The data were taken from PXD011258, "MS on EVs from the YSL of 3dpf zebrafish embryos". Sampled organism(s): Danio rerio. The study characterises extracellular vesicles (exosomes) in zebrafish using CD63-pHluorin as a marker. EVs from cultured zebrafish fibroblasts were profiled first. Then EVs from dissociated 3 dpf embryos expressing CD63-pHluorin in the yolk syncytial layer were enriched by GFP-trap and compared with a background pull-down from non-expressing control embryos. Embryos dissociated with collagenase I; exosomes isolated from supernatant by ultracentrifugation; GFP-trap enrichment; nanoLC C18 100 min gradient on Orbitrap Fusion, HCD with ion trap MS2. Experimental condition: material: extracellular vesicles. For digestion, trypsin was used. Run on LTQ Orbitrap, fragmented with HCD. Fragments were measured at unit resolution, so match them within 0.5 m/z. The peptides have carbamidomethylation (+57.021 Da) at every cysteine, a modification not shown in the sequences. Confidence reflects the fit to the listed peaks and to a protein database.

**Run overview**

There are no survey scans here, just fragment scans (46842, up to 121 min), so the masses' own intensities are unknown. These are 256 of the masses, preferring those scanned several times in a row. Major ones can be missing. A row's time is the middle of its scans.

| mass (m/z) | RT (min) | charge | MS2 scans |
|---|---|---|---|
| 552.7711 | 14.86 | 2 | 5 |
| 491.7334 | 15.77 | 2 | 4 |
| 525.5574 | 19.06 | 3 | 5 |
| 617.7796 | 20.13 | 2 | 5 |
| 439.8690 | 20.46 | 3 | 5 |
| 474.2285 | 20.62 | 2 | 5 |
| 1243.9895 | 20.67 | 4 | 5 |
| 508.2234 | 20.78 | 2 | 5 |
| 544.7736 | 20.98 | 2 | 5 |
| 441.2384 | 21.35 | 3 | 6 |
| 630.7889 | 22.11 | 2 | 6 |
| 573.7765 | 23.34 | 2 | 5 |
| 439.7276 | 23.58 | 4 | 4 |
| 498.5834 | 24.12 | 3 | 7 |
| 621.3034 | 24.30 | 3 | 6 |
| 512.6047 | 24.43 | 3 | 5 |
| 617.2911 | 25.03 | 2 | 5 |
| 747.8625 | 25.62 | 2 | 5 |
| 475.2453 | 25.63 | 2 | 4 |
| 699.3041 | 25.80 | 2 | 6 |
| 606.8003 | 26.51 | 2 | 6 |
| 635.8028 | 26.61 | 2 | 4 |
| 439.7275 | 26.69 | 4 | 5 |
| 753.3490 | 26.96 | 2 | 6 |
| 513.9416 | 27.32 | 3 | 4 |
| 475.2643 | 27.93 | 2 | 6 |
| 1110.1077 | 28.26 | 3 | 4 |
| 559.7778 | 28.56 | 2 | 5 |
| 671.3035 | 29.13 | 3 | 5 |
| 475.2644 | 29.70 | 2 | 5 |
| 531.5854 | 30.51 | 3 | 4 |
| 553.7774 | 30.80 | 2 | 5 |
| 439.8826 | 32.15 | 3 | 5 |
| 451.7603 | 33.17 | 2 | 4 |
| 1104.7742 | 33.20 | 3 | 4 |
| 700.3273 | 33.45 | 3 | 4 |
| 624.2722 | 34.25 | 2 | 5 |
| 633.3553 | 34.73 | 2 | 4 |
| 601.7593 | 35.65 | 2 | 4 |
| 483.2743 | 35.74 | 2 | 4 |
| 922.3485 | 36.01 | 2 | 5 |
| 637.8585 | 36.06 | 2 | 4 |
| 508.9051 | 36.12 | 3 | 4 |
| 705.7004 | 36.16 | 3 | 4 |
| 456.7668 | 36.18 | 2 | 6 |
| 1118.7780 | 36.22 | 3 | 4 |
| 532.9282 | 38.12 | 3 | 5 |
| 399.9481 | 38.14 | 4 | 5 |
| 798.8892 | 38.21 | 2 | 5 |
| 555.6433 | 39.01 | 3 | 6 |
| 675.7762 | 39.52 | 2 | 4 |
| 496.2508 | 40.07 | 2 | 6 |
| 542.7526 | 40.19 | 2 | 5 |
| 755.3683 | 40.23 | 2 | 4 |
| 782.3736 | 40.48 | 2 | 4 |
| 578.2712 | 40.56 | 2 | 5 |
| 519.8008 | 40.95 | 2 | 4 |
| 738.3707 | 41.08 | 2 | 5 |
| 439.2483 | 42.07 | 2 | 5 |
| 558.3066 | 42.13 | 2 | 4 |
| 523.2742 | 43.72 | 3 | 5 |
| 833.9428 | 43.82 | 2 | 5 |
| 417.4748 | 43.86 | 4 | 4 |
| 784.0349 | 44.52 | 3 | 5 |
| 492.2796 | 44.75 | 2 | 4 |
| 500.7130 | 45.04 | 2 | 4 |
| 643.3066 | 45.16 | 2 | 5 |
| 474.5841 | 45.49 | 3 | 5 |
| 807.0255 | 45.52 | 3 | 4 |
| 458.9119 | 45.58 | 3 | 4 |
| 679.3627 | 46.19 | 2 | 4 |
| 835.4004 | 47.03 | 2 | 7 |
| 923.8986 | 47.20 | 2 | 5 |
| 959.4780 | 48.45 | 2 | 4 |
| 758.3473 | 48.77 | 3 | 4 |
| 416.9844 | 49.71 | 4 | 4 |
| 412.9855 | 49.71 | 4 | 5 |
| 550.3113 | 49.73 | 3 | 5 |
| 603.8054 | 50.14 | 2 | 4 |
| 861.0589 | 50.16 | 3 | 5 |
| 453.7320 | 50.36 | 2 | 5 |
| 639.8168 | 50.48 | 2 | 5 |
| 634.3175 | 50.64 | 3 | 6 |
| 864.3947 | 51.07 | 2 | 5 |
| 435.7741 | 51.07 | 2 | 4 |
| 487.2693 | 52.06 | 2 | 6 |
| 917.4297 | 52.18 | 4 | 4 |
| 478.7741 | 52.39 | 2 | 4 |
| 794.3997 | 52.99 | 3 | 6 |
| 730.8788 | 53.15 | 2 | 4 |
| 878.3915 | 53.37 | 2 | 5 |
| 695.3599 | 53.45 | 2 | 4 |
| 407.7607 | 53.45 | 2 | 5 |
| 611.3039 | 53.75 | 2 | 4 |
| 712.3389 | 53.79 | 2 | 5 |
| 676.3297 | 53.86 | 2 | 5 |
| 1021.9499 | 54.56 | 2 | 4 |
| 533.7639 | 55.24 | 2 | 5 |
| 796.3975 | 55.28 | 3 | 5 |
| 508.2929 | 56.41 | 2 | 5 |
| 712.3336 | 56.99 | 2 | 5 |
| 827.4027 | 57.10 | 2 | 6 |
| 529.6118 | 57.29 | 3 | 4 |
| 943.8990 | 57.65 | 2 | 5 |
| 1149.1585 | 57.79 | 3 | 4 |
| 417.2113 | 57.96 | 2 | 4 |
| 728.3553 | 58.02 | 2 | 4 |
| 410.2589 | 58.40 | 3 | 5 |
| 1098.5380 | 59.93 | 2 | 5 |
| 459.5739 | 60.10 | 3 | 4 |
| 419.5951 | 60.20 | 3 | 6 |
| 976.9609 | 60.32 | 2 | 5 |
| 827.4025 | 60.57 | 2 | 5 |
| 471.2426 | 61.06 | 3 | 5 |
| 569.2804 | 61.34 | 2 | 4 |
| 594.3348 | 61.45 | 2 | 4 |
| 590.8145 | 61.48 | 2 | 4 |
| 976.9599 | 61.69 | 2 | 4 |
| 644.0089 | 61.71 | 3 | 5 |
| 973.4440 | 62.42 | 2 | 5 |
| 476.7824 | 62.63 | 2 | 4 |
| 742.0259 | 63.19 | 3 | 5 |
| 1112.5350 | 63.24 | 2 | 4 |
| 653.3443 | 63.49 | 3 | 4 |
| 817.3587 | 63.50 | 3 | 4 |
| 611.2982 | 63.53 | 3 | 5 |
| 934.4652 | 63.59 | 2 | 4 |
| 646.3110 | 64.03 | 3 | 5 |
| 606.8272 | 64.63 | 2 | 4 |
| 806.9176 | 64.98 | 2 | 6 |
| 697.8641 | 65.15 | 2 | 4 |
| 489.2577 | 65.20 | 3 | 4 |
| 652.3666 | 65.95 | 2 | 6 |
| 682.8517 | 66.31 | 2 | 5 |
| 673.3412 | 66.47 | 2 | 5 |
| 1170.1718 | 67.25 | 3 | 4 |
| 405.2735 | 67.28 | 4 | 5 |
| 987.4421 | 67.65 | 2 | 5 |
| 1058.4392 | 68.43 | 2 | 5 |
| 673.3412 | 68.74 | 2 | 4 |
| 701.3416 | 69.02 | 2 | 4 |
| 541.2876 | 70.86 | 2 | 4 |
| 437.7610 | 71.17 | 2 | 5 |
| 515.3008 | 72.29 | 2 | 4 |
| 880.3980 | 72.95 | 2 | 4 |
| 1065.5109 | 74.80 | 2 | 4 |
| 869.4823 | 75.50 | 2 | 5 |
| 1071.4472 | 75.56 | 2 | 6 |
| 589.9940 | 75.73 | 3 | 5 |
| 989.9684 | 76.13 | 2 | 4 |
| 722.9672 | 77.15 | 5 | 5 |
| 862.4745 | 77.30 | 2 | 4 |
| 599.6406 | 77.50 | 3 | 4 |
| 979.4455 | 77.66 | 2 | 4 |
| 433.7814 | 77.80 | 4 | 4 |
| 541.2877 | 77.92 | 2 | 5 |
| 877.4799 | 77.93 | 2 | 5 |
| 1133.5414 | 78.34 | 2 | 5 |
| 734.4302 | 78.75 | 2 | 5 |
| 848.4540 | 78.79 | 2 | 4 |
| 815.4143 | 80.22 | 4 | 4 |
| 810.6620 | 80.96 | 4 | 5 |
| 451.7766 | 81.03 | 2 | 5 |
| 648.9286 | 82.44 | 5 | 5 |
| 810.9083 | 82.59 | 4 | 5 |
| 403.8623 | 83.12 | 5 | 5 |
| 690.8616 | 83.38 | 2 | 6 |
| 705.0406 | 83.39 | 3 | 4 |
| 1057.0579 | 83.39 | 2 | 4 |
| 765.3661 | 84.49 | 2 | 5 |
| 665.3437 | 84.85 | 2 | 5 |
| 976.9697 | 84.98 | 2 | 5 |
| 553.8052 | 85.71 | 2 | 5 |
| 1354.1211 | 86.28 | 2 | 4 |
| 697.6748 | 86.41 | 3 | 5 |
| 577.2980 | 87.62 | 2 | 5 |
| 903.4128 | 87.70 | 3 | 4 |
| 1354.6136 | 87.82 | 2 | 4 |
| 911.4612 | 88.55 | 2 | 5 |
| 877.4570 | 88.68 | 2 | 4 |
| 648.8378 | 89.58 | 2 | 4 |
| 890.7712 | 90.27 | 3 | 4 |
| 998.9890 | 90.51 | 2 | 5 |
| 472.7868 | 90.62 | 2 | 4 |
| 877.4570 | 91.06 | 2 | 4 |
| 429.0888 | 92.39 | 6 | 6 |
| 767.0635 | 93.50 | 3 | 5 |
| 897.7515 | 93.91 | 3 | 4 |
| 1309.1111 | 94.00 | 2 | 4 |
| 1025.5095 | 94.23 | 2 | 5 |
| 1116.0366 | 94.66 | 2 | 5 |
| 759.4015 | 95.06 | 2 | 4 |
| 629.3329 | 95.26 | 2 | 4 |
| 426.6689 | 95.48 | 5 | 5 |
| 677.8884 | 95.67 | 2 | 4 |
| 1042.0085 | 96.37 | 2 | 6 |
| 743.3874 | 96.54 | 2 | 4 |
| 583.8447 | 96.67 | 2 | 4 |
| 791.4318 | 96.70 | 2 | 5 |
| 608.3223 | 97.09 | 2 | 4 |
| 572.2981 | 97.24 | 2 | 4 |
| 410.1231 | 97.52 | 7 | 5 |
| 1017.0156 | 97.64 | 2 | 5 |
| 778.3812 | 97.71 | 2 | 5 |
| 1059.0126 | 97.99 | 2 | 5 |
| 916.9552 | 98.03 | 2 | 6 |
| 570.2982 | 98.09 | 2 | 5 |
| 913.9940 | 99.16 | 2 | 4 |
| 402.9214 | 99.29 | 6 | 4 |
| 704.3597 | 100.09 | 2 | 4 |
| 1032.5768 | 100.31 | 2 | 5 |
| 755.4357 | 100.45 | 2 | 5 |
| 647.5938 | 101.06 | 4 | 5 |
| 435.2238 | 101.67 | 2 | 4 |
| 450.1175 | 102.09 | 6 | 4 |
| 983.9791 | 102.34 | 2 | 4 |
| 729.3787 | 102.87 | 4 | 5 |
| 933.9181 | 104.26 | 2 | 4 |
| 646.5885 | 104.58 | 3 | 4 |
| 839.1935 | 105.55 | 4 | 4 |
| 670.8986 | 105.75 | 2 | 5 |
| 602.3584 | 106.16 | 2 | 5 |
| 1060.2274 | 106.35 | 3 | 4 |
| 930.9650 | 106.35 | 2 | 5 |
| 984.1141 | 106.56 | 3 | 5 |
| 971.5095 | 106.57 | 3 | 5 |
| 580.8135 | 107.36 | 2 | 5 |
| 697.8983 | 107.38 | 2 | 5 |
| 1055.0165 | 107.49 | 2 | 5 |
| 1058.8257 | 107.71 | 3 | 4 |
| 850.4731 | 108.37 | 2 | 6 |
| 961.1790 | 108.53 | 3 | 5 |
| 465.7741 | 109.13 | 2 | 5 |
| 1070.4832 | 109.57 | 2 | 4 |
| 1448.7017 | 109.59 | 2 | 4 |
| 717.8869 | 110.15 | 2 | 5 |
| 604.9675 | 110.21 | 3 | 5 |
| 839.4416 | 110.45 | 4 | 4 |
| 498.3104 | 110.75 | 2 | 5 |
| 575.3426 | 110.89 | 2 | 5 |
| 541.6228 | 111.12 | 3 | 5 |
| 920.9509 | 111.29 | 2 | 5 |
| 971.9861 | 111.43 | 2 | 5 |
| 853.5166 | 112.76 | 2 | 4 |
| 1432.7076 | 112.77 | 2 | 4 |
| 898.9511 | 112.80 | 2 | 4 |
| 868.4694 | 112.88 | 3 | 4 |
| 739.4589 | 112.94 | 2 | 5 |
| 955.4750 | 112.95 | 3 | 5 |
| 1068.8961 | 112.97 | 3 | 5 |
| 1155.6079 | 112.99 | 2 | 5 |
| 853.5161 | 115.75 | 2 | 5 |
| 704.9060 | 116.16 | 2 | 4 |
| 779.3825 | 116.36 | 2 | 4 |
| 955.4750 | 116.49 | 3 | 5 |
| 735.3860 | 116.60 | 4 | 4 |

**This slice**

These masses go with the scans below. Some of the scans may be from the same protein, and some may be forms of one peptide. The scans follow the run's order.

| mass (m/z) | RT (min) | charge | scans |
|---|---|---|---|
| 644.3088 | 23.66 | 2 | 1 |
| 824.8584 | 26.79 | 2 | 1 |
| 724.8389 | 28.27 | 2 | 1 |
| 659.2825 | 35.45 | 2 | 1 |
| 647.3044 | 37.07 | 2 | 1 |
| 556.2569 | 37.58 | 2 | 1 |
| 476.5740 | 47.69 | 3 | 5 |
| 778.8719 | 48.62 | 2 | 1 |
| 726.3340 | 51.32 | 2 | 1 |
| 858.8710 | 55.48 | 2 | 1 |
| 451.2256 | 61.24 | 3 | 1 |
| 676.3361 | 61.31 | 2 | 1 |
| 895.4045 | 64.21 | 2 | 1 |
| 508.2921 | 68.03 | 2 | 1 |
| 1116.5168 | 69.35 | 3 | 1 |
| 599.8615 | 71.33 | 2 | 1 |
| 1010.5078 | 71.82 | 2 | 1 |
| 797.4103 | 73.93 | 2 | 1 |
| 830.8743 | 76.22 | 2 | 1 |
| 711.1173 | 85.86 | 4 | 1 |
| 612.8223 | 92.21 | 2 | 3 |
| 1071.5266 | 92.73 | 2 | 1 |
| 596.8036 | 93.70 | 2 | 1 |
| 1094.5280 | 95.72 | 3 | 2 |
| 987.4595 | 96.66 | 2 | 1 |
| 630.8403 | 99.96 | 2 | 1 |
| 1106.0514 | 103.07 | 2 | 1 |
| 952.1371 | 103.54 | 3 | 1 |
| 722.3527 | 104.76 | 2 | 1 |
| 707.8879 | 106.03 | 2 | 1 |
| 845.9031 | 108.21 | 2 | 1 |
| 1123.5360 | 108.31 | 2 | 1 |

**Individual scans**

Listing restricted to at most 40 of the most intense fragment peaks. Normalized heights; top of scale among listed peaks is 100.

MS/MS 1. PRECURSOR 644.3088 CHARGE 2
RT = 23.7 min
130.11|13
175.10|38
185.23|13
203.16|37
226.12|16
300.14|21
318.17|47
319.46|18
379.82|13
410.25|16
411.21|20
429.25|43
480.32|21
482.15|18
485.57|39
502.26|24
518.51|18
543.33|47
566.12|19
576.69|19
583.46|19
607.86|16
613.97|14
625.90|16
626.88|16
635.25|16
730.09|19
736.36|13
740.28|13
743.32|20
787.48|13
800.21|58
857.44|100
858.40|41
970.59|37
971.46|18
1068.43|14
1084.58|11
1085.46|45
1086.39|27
Matched peaks:
175.10  y1 or a2
185.23  b2-18
203.16  b2
300.14  b3-18
318.17  b3
411.21  y3
429.25  y8^2
482.15  y4
485.57  y9^2
543.33  y10^2
583.46  y5
635.25  precursor-18^2
743.32  y6
800.21  y7
857.44  y8
858.40  y8 iso1
970.59  y9
971.46  y9 iso1
1068.43  y10-17
1085.46  y10
1086.39  y10 iso1
Peptide: TTDLGGCTAHVR
Match probability: 99%

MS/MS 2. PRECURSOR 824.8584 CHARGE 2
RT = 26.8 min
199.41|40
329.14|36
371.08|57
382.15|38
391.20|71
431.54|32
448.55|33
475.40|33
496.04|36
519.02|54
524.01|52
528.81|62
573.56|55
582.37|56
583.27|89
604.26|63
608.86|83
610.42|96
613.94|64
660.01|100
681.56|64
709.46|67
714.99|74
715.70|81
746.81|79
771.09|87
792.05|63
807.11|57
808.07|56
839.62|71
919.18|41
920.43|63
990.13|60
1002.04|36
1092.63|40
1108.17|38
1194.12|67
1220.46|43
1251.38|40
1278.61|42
Matched peaks:
371.08  b4
391.20  y3
604.26  y11^2
920.43  y8
1092.63  y10
1278.61  y12
Peptide: [-17.0265]-QGSDADGDGSEQKPFK
Match probability: 85%
Alternatives: anything else, 15%

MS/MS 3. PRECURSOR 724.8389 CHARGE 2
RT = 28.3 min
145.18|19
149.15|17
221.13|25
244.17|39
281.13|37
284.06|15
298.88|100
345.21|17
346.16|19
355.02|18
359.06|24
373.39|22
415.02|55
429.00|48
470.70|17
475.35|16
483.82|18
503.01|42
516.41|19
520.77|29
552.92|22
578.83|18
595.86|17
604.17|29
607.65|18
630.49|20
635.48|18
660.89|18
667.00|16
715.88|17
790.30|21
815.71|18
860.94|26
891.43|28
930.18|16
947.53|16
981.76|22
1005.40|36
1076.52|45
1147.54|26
Matched peaks:
244.17  y2
345.21  a4
359.06  y3
503.01  y9^2
715.88  precursor-18^2
790.30  y7
891.43  y8
1005.40  y9
1076.52  y10
1147.54  y11
Peptide: LSTAANTGQMDDPK
Match probability: 99%

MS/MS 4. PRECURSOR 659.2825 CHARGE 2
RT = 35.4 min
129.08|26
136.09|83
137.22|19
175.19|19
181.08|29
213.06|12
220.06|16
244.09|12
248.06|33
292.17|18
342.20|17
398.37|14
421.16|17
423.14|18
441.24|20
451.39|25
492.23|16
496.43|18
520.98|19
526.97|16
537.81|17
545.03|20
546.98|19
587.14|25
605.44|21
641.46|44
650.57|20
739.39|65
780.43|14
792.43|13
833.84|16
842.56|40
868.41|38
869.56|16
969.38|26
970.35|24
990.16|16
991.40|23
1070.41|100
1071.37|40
Matched peaks:
175.19  y1
220.06  a2
248.06  b2
421.16  y3
492.23  y4
650.57  precursor-18^2
739.39  y6
868.41  y7
869.56  y7 iso1
969.38  y8
1070.41  y9
1071.37  y9 iso1
Peptide: SCTTESCAFVR
Match probability: 99%

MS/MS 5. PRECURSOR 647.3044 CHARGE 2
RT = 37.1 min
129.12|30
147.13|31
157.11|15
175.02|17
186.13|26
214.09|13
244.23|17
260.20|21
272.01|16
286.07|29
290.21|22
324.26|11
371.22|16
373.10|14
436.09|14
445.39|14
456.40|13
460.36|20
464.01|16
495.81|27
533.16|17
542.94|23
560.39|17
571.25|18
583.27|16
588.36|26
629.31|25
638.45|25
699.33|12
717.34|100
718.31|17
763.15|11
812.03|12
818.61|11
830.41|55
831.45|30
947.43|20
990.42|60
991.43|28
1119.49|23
Matched peaks:
129.12  y1-18
147.13  y1
157.11  b2-18
175.02  b2
260.20  y2
286.07  b3-18
371.22  y3-18
436.09  a4
460.36  y4
464.01  b4
495.81  y8^2
560.39  y9^2
571.25  y5-17
588.36  y5
638.45  precursor-18^2
699.33  y6-18
717.34  y6
718.31  y6 iso1
830.41  y7
831.45  y7 iso1
990.42  y8
991.43  y8 iso1
1119.49  y9
Peptide: SSECIEQAELK
Match probability: 99%

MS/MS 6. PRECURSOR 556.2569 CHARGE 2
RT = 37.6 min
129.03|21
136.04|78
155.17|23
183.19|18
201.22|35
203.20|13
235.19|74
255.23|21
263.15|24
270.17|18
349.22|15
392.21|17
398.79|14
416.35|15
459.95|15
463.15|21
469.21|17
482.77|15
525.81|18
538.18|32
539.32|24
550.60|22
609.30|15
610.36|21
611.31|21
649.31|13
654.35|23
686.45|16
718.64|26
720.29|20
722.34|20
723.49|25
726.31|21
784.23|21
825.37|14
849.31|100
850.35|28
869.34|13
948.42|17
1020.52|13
Matched peaks:
129.03  y1-18
235.19  a2
263.15  b2
349.22  y3
392.21  b3
463.15  y4 or b4
649.31  y5 or b5
720.29  y6
849.31  y7
948.42  y8
Peptide: YVEAWNSDK
Match probability: 99%

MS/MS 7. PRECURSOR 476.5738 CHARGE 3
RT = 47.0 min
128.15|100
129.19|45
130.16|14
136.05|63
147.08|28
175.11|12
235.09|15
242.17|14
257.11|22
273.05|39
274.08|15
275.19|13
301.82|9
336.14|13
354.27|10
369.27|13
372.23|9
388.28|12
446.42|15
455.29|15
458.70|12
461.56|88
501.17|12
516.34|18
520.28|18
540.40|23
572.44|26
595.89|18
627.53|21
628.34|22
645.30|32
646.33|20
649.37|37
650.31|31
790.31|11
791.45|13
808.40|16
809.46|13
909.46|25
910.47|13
Matched peaks:
175.11  y1
257.11  b2
372.23  y3-17
458.70  y7^2
501.17  y4-17
520.28  b8^2
627.53  b10^2
649.37  y5
Peptide: QQQKHEMETIR
Match probability: 90%
Alternatives: RLAAQEEEEPQK, 5%
The fragments do not clearly separate these candidates.

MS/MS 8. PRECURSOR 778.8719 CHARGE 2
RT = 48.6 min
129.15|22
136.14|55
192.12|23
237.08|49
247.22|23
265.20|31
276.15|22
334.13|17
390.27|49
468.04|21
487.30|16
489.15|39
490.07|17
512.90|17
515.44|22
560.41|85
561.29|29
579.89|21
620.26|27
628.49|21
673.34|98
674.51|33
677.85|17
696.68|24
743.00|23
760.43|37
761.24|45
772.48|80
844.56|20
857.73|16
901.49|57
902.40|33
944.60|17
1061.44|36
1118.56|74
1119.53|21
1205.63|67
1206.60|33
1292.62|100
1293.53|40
Matched peaks:
237.08  a2
247.22  b2-18
265.20  b2
276.15  y2
334.13  b3-18
390.27  y3
468.04  a5
489.15  y4
490.07  y4 iso1
560.41  y5
561.29  y5 iso1
673.34  y6
674.51  y6 iso1
772.48  y7
901.49  y8
902.40  y8 iso1
1061.44  y9
1118.56  y10
1119.53  y10 iso1
1205.63  y11
1206.60  y11 iso1
1292.62  y12
1293.53  y12 iso1
Peptide: YTSSGCEVIAVNTR
Match probability: 99%

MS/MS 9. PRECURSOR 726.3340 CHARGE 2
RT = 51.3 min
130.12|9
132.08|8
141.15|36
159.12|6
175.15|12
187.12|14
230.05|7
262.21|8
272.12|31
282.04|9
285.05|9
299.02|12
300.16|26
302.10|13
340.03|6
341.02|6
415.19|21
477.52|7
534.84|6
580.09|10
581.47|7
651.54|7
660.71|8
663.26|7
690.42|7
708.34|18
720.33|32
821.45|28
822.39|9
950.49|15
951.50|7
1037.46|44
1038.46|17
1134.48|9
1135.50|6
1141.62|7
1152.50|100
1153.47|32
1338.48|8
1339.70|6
Matched peaks:
159.12  imm(W)
175.15  y1
262.21  y2
272.12  a2
282.04  b2-18
300.16  b2
415.19  b3
660.71  y11-18^2
663.26  y5
720.33  y6
821.45  y7
822.39  y7 iso1
950.49  y8
951.50  y8 iso1
1037.46  y9
1038.46  y9 iso1
1134.48  y10-18
1152.50  y10
1153.47  y10 iso1
1338.48  y11
Peptide: LWDSETGQCISR
Match probability: 99%

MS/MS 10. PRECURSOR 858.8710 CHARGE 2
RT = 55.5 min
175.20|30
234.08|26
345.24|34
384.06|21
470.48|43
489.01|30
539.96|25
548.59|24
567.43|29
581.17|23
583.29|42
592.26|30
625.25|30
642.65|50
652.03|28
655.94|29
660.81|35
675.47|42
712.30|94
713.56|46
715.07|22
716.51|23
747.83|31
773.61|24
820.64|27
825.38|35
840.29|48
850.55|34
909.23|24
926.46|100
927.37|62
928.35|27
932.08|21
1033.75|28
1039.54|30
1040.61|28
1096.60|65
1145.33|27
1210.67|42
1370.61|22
Matched peaks:
234.08  y2
539.96  y10-18^2
583.29  y5
712.30  y6
825.38  y7
926.46  y8
927.37  y8 iso1
1039.54  y9
1096.60  y10
1210.67  y11
1370.61  y12
Peptide: GSDSCNGLTLEGYESK
Match probability: 99%

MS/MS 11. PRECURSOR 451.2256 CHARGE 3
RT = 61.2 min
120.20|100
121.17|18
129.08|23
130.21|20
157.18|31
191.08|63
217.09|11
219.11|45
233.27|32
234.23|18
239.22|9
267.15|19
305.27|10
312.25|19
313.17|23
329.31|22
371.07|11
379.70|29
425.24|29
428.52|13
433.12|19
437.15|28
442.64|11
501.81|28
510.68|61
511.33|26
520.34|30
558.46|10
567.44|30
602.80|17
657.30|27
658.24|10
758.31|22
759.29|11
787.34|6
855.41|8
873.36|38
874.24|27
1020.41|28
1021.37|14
Matched peaks:
120.20  imm(F)
129.08  y1-18
191.08  a2
217.09  y2-17 or y4^2
219.11  b2
305.27  y3
329.31  y6^2
379.70  y7^2
433.12  y4
437.15  y8^2
501.81  y9-18^2
510.68  y9^2
520.34  y5
558.46  y10-18^2
567.44  y10^2
602.80  y11^2
657.30  y6
658.24  y6 iso1
758.31  y7
759.29  y7 iso1
873.36  y8
874.24  y8 iso1
1020.41  y9
1021.37  y9 iso1
Peptide: FALFDTHSQASK
Match probability: 99%

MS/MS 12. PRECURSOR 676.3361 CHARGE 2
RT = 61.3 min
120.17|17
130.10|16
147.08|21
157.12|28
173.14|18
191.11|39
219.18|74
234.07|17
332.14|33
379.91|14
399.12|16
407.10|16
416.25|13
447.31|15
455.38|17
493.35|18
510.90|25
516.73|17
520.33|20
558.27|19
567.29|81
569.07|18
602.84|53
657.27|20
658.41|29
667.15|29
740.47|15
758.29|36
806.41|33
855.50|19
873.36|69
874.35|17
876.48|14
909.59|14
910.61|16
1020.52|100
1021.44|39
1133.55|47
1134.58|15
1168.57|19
Same neutral mass as scan 11, at another charge and at about the same time. The peaks in common include scan 11's y6, y7, y7^2, y8, y9, y9^2, y10^2 and y11^2.
Matched peaks:
130.10  y1-17
147.08  y1
191.11  a2
219.18  b2
234.07  y2
332.14  b3
379.91  y7^2
416.25  y4-17
510.90  y9^2
520.33  y5
558.27  y10-18^2
567.29  y10^2
602.84  y11^2
657.27  y6
667.15  precursor-18^2
758.29  y7
873.36  y8
874.35  y8 iso1
1020.52  y9
1021.44  y9 iso1
1133.55  y10
1134.58  y10 iso1
Peptide: FALFDTHSQASK
Match probability: 99%

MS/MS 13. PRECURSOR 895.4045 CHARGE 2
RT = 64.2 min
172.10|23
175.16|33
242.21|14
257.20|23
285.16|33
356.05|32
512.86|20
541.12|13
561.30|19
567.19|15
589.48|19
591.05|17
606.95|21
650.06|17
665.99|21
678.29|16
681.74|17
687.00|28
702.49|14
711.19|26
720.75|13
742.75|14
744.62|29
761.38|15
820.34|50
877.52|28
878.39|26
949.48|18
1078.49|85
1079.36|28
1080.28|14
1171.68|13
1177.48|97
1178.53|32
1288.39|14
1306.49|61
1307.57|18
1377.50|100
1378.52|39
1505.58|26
Matched peaks:
172.10  b2
175.16  y1
257.20  a3
285.16  b3
561.30  y4
589.48  y9^2
820.34  y6
949.48  y7
1078.49  y8
1079.36  y8 iso1
1177.48  y9
1178.53  y9 iso1
1306.49  y10
1307.57  y10 iso1
1377.50  y11
1378.52  y11 iso1
1505.58  y12
Peptide: GNIQAEVEEMQEEQR
Match probability: 99%

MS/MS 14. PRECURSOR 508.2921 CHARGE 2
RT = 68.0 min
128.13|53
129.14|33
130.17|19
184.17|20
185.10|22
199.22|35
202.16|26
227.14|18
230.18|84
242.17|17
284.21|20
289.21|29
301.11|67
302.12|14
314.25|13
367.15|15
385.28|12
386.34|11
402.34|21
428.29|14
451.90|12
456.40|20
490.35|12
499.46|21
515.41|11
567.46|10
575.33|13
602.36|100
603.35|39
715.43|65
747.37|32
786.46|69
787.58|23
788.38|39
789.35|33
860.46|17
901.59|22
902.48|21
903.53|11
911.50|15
Matched peaks:
202.16  a2
230.18  b2
284.21  b3-17
289.21  y3
301.11  b3
385.28  y4-17
402.34  y4
499.46  precursor-18^2
515.41  y5
602.36  y6
603.35  y6 iso1
715.43  y7
786.46  y8
787.58  y8 iso1
901.59  y9
Peptide: NDAISILAAK
Match probability: 99%

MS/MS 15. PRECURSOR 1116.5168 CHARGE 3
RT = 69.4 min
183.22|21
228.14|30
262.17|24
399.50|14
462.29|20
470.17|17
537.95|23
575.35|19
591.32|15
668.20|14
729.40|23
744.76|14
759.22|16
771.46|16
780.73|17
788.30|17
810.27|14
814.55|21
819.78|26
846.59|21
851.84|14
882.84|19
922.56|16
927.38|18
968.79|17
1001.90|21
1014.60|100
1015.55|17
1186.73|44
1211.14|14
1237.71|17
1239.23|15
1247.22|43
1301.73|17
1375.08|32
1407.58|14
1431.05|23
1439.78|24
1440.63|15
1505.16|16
Matched peaks:
228.14  b3
262.17  y2
462.29  y4
470.17  b5
575.35  y5
788.30  b15^2
846.59  y8
927.38  b9
1001.90  y19^2
1014.60  y10
1015.55  y10 iso1
1186.73  y12
1211.14  y23^2
1237.71  y24-18^2
1301.73  y25-18^2
1375.08  y26^2
1439.78  y27^2
Peptide: GAVIEEEQASDTDTKDTENQGDPASLALAESR
Match probability: 90%

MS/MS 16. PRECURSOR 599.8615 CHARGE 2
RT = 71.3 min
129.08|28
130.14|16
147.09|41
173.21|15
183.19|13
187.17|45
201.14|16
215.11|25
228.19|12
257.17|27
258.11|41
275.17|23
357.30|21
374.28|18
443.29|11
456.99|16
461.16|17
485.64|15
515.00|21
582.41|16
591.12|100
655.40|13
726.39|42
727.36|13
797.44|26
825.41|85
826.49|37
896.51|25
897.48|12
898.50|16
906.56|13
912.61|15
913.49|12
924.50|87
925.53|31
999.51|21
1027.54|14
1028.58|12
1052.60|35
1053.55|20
Matched peaks: no assignments
Peptide: no confident match

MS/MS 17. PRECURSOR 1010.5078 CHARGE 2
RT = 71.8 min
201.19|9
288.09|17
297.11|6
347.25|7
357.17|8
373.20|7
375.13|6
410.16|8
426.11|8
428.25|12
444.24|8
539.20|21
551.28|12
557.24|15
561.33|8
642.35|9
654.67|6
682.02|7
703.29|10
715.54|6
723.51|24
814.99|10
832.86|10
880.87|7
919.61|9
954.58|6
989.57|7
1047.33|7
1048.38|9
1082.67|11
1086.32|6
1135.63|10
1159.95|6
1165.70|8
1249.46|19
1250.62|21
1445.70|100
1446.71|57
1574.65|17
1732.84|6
Matched peaks:
288.09  b3
357.17  b4-18
375.13  b4
428.25  b5-18
557.24  b6-18
561.33  y5
703.29  y7
723.51  y14^2
919.61  y9
954.58  b10-18
1048.38  y10
1135.63  y11
1249.46  y12
1445.70  y14
1446.71  y14 iso1
1574.65  y15
1732.84  y17
Peptide: SSISAEPVNSESEAATLSLK
Match probability: 99%

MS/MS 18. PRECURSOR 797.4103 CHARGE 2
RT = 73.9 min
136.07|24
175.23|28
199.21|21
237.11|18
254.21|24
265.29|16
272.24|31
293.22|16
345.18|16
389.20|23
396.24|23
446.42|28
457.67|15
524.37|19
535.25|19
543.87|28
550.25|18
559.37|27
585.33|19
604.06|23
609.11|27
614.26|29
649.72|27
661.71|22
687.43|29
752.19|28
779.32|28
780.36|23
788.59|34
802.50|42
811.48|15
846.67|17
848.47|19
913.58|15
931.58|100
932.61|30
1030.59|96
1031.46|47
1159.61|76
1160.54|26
Matched peaks:
136.07  imm(Y)
175.23  y1
254.21  b3-18
272.24  b3
345.18  y3
446.42  y4
559.37  y5
687.43  y6
788.59  precursor-18^2
802.50  y7
913.58  y8-18
931.58  y8
932.61  y8 iso1
1030.59  y9
1031.46  y9 iso1
1159.61  y10
1160.54  y10 iso1
Peptide: LGTYEVEDQITAVR
Match probability: 99%

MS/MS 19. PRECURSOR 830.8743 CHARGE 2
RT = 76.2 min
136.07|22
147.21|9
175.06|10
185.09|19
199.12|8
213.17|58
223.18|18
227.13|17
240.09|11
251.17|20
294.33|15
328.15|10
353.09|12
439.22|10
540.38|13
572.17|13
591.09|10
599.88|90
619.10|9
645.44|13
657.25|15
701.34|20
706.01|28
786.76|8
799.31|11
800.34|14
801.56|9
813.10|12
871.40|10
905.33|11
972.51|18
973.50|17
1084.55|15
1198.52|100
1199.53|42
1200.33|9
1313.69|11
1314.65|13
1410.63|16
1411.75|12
Matched peaks:
147.21  y1
223.18  a2
251.17  b2
294.33  y2
572.17  y4
599.88  y10^2
657.25  y11^2
701.34  y5
706.01  y12^2
800.34  y6
871.40  y7
972.51  y8
1084.55  y9-17
1198.52  y10
1199.53  y10 iso1
1313.69  y11
1410.63  y12
1411.75  y12 iso1
Peptide: YSPDPETAVEYDFK
Match probability: 99%

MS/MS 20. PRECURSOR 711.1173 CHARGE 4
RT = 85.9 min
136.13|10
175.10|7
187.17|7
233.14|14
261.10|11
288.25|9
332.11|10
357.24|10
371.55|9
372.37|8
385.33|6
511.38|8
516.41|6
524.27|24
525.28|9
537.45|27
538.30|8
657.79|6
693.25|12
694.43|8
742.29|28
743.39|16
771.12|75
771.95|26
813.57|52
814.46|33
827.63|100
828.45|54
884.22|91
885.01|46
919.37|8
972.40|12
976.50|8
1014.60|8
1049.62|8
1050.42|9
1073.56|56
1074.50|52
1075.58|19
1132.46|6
Matched peaks:
136.13  imm(Y)
175.10  y1
288.25  y2
385.33  y3
516.41  y4
537.45  y9^2
742.29  y6
743.39  y6 iso1
771.12  b13^2
813.57  y7
814.46  y7 iso1
827.63  b14^2
884.22  b15^2
976.50  y8
1049.62  b18^2
1073.56  y9
Peptide: RPEVVSEQSREENLIPYAPEMPIR isolated at M+2
Match probability: 90%

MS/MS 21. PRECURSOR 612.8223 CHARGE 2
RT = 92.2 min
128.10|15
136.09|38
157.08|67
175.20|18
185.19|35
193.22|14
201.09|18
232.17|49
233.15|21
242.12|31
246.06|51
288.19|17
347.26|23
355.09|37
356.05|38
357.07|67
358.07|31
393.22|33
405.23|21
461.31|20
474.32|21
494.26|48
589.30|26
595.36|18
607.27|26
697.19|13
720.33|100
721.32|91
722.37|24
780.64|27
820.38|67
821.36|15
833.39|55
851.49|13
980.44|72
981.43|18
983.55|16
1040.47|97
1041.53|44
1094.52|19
Matched peaks:
136.09  imm(Y)
157.08  a2
175.20  y1
185.19  b2
232.17  y2
242.12  b3
347.26  y3
405.23  b4
494.26  y4
589.30  y5-18
607.27  y5
721.32  y6
722.37  y6 iso1
820.38  y7
821.36  y7 iso1
983.55  y8
1040.47  y9
1041.53  y9 iso1
Peptide: ALGYVNIFN[+0.9840]GR
Match probability: 98%

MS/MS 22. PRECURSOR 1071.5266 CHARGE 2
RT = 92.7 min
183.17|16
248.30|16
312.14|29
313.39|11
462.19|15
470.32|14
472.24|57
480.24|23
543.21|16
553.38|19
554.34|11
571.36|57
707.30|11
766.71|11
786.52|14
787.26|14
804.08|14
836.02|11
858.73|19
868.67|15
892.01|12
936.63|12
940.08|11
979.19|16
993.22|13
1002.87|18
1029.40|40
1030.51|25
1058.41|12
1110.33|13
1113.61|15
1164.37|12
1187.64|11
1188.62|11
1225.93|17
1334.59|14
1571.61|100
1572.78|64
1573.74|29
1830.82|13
Matched peaks:
248.30  y2
312.14  b3
462.19  y4
472.24  b4
543.21  a5
553.38  b5-18
571.36  b5
786.52  y15^2
836.02  y16^2
868.67  b8
1029.40  y9
1030.51  y9 iso1
1113.61  b11
1187.64  y11
1571.61  y15
1572.78  y15 iso1
1830.82  y17
Peptide: TPICVPEASGTPPEIMDVTK
Match probability: 90%

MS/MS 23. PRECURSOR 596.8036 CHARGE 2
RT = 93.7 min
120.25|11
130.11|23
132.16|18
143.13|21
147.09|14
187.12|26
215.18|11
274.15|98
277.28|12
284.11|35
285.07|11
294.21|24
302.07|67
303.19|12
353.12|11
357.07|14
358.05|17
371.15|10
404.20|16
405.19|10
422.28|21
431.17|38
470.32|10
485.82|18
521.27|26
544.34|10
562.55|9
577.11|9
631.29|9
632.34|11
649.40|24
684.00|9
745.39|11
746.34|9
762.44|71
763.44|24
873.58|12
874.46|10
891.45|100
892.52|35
Matched peaks:
130.11  y1-17
147.09  y1
274.15  a2
284.11  b2-18
294.21  y2
302.07  b2
404.20  y3-18
422.28  y3
431.17  b3
521.27  y4
544.34  b4
632.34  y5-17
649.40  y5
745.39  y6-17
762.44  y6
763.44  y6 iso1
891.45  y7
892.52  y7 iso1
Peptide: DWELQVQFK
Match probability: 99%

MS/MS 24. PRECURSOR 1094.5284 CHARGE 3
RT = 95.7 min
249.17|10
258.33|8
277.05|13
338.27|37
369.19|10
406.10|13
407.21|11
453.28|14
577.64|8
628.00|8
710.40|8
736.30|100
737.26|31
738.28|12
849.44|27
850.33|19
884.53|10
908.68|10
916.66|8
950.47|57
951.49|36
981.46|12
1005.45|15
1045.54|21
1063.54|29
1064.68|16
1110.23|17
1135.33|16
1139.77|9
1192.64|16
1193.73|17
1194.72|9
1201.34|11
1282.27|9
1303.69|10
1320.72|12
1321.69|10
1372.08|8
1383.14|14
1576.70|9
Matched peaks:
249.17  a2
277.05  b2
338.27  y2
406.10  b3
453.28  y3
736.30  y6
737.26  y6 iso1
849.44  y7
908.68  b15-18^2
950.47  y8
951.49  y8 iso1
981.46  b16^2
1045.54  b17^2 or y9-18
1063.54  y9
1064.68  y9 iso1
1110.23  b18^2
1139.77  y19^2
1192.64  y10
1282.27  y21^2
1303.69  y11-17
1320.72  y11
1321.69  y11 iso1
Peptide: LYELTVERSPEEEEEQQEITLPSVDYR
Match probability: 99%

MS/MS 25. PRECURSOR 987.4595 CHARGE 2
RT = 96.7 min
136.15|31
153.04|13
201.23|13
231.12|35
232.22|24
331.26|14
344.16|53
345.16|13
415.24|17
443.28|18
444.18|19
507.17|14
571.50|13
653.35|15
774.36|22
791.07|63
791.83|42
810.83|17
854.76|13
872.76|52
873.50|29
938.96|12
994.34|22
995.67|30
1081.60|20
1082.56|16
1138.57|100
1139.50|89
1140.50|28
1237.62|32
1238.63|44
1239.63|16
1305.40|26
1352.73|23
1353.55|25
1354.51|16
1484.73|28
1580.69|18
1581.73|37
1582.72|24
Matched peaks:
136.15  imm(Y)
231.12  b2
331.26  y3
444.18  y4
774.36  y7
791.07  y15^2
872.76  y16^2
994.34  y9
1081.60  y10
1082.56  y10 iso1
1138.57  y11
1139.50  y11 iso1
1237.62  y12
1352.73  y13
1580.69  y15
Peptide: TEYPMDVGSGYCLGIVGR
Match probability: 99%

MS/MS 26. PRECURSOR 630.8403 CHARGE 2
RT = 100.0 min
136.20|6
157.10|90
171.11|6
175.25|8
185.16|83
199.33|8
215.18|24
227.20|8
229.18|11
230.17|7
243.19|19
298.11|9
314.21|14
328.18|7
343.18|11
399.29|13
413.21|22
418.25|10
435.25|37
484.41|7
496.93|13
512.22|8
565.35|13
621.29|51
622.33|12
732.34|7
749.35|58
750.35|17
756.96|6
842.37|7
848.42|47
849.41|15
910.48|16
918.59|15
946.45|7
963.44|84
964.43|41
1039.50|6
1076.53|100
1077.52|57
Matched peaks:
136.20  imm(Y)
157.10  a2 or y1-18
175.25  y1
185.16  b2
298.11  b3
413.21  b4
418.25  y3-17
435.25  y3
484.41  a5
512.22  b5
621.29  y4
732.34  y5-17
749.35  y5
750.35  y5 iso1
848.42  y6
849.41  y6 iso1
946.45  y7-17
963.44  y7
964.43  y7 iso1
1076.53  y8
1077.52  y8 iso1
Peptide: AILDVQWPYR
Match probability: 99%

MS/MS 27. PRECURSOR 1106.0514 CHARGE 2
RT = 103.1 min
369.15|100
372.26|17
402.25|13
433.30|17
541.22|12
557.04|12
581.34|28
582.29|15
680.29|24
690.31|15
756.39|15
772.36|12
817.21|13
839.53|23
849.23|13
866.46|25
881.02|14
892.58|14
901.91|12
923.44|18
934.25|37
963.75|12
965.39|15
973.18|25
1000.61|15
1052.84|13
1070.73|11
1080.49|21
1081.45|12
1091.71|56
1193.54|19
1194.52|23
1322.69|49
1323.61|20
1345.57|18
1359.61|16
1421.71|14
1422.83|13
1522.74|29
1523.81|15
Matched peaks:
369.15  y3
433.30  b4
581.34  y5
680.29  y6
772.36  b7-18
866.46  y8
881.02  y16-18^2
965.39  y9
1000.61  b9-18
1080.49  y10
1081.45  y10 iso1
1193.54  y11
1322.69  y12
1323.61  y12 iso1
1345.57  b12
1421.71  y13
1422.83  y13 iso1
1522.74  y14
1523.81  y14 iso1
Peptide: FGIDQQTVELDVADVPDPPR
Match probability: 99%

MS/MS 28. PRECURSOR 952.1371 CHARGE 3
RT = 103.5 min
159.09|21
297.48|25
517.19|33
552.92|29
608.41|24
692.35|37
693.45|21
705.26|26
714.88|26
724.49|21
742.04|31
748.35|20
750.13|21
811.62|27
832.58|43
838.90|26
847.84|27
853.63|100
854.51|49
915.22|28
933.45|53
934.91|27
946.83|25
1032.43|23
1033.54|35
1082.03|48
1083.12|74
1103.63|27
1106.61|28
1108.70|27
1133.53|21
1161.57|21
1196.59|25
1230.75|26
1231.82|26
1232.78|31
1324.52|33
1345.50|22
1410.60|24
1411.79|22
Matched peaks:
517.19  y9^2
692.35  b7
693.45  b7 iso1
933.45  y8
1032.43  y9
1033.54  y19^2
1082.03  y20^2
1103.63  y10
1106.61  b11
1230.75  y23^2
1232.78  y11
1345.50  y12 or b26-18^2
1410.60  b14
1411.79  b14 iso1
Peptide: LPSPPVTPGMECSGVIEAVGEEVTDRK
Match probability: 90%

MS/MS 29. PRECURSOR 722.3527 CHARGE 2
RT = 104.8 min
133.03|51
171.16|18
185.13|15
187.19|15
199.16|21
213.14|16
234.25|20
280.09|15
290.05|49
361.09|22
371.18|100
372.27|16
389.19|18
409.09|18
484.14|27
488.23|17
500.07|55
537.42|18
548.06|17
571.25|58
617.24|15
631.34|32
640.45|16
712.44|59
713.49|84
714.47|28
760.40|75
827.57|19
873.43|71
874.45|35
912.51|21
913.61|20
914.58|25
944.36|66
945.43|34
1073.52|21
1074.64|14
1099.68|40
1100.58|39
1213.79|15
Matched peaks:
234.25  y2
371.18  y3
372.27  y3 iso1
484.14  y4
500.07  b4
537.42  y9^2
571.25  b5
617.24  y10^2
631.34  y5
713.49  precursor-18^2
760.40  y6
873.43  y7
874.45  y7 iso1
944.36  y8
945.43  y8 iso1
1073.52  y9 or b9
Peptide: [-17.0265]-QVCEALEFLHSK
Match probability: 99%

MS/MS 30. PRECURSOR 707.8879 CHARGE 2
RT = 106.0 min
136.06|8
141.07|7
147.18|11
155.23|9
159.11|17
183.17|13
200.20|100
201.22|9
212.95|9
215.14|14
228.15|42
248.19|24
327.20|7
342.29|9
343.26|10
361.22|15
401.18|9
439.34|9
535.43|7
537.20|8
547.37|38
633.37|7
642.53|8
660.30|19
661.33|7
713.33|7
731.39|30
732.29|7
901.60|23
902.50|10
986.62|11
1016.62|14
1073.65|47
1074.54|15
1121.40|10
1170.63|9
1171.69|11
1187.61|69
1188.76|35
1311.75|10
Matched peaks:
147.18  y1
159.11  imm(W)
200.20  a2
228.15  b2
248.19  y2
342.29  b3
343.26  y3-18
361.22  y3
537.20  y10^2
547.37  y4
660.30  y5
661.33  y5 iso1
713.33  y6-18
731.39  y6
732.29  y6 iso1
901.60  y8
902.50  y8 iso1
1016.62  y9
1073.65  y10
1074.54  y10 iso1
1170.63  y11-17
1187.61  y11
1188.76  y11 iso1
Peptide: NLNGDGLAIWLTK
Match probability: 99%

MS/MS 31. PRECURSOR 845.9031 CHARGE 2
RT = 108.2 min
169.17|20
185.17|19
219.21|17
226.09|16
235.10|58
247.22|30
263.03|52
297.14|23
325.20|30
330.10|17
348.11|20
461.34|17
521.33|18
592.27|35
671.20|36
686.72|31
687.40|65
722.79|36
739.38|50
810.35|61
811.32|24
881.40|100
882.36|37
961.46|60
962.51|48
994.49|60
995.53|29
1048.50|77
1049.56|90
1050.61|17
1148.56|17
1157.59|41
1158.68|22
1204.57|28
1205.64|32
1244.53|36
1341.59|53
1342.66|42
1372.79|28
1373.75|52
Matched peaks:
235.10  a2
263.03  b2
521.33  y5
592.27  y6
671.20  y13^2
739.38  y7
810.35  y8 or b7
881.40  y9
882.36  y9 iso1
994.49  y10
995.53  y10 iso1
1157.59  y11
1158.68  y11 iso1
1244.53  y12
1341.59  y13
1342.66  y13 iso1
Peptide: DFSPSYLAAFATSGEK
Match probability: 99%

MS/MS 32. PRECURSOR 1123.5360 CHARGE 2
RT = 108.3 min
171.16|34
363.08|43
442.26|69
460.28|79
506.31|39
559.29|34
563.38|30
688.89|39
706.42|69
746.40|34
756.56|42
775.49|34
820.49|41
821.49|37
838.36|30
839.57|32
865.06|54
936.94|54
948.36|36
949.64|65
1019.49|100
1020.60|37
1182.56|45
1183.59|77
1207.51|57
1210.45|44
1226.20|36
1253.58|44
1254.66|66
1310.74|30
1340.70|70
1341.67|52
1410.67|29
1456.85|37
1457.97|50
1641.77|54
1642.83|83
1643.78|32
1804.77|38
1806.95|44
Matched peaks:
171.16  a2
442.26  b4
460.28  y4
559.29  y5
706.42  y6
1019.49  y9
1020.60  y9 iso1
1182.56  y10
1210.45  b11-17
1253.58  y11
1340.70  y12
1341.67  y12 iso1
1410.67  b13-17
1641.77  y15
1804.77  y16
Peptide: VVNEYGEDSAYAELFVEGVR
Match probability: 99%

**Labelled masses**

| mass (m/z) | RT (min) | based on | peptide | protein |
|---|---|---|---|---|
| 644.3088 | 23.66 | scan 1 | TTDLGGCTAHVR | lman2lb |
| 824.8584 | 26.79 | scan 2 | [-17.0265]-QGSDADGDGSEQKPFK | nars1 |
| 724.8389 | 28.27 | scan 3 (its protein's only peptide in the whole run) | LSTAANTGQMDDPK | Solute carrier family 41 member 1 isoform X1 (A0AC58IMA0) (rests on one peptide) |
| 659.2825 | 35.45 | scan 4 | SCTTESCAFVR | cpt1aa |
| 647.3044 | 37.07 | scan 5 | SSECIEQAELK | sort1b |
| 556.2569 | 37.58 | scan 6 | YVEAWNSDK | neb |
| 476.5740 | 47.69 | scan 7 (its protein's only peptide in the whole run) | QQQKHEMETIR | si:ch211-250g4.3 (rests on one peptide) |
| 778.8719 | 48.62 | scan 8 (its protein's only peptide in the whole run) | YTSSGCEVIAVNTR | kdm1a (rests on one peptide) |
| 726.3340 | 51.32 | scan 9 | LWDSETGQCISR | cdc40 |
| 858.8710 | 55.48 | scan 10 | GSDSCNGLTLEGYESK | sort1b |
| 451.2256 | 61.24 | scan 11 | FALFDTHSQASK | emc1 |
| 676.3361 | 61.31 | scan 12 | FALFDTHSQASK | emc1 |
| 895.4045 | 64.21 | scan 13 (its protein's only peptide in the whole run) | GNIQAEVEEMQEEQR | slc2a15b (rests on one peptide) |
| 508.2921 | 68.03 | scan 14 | NDAISILAAK | neb |
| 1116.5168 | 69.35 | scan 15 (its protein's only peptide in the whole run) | GAVIEEEQASDTDTKDTENQGDPASLALAESR | man1b1b (rests on one peptide) |
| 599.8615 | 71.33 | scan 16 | not assigned | - |
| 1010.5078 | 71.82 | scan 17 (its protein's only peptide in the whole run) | SSISAEPVNSESEAATLSLK | cldc1 (rests on one peptide) |
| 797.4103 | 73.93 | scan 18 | LGTYEVEDQITAVR | fap |
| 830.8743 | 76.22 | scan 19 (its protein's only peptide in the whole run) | YSPDPETAVEYDFK | mboat7 (rests on one peptide) |
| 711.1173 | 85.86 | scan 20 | RPEVVSEQSREENLIPYAPEMPIR isolated at M+2 | emc1 |
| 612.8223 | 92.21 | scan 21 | ALGYVNIFN[+0.9840]GR | itgav |
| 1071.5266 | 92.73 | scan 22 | TPICVPEASGTPPEIMDVTK | ttn.1 |
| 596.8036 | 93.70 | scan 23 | DWELQVQFK | lman2lb |
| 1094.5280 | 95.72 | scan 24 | LYELTVERSPEEEEEQQEITLPSVDYR | lman2lb |
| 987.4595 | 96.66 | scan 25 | TEYPMDVGSGYCLGIVGR | aep1 |
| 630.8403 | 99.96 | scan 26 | AILDVQWPYR | itgav |
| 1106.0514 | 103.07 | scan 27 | FGIDQQTVELDVADVPDPPR | ttn.1 |
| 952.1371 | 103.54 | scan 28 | LPSPPVTPGMECSGVIEAVGEEVTDRK | vat1 |
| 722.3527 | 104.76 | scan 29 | [-17.0265]-QVCEALEFLHSK | ttn.1 |
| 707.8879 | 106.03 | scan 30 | NLNGDGLAIWLTK | lman2lb |
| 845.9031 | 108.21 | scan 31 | DFSPSYLAAFATSGEK | emc1 |
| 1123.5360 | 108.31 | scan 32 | VVNEYGEDSAYAELFVEGVR | ttn.1 |

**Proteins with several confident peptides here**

- Scans 1, 23, 24 and 30: 4 peptides of Lectin, mannose-binding 2-like b (lman2lb, Q08C89). These scans cover residues 114-122, 130-142, 200-211 and 277-303 of its 354 residues.
- Scans 5 and 10: 2 peptides of Sortilin (sort1b, A5PMG8). These scans cover residues 68-83 and 677-687 of its 828 residues.
- Scans 6 and 14: 2 peptides of Nebulin isoform X1 (neb, A0AC58GGB3). These scans cover residues 2208-2216 and 2259-2268 of its 6327 residues.
- Scans 11, 12, 20 and 31: 3 peptides of ER membrane protein complex subunit 1 (emc1, A0A8M9PDY1). These scans cover residues 41-52, 317-332 and 853-876 of its 964 residues.
- Scans 21 and 26: 2 peptides of Integrin alpha V (itgav, Q3LTM3). These scans cover residues 274-284 and 818-827 of its 1045 residues.
- Scans 22, 27, 29 and 32: 4 peptides of Titin isoform X1 (ttn.1, A0AC58GHJ4). These scans cover residues 24665-24684, 25445-25464, 25692-25703 and 25981-26000 of its 27553 residues.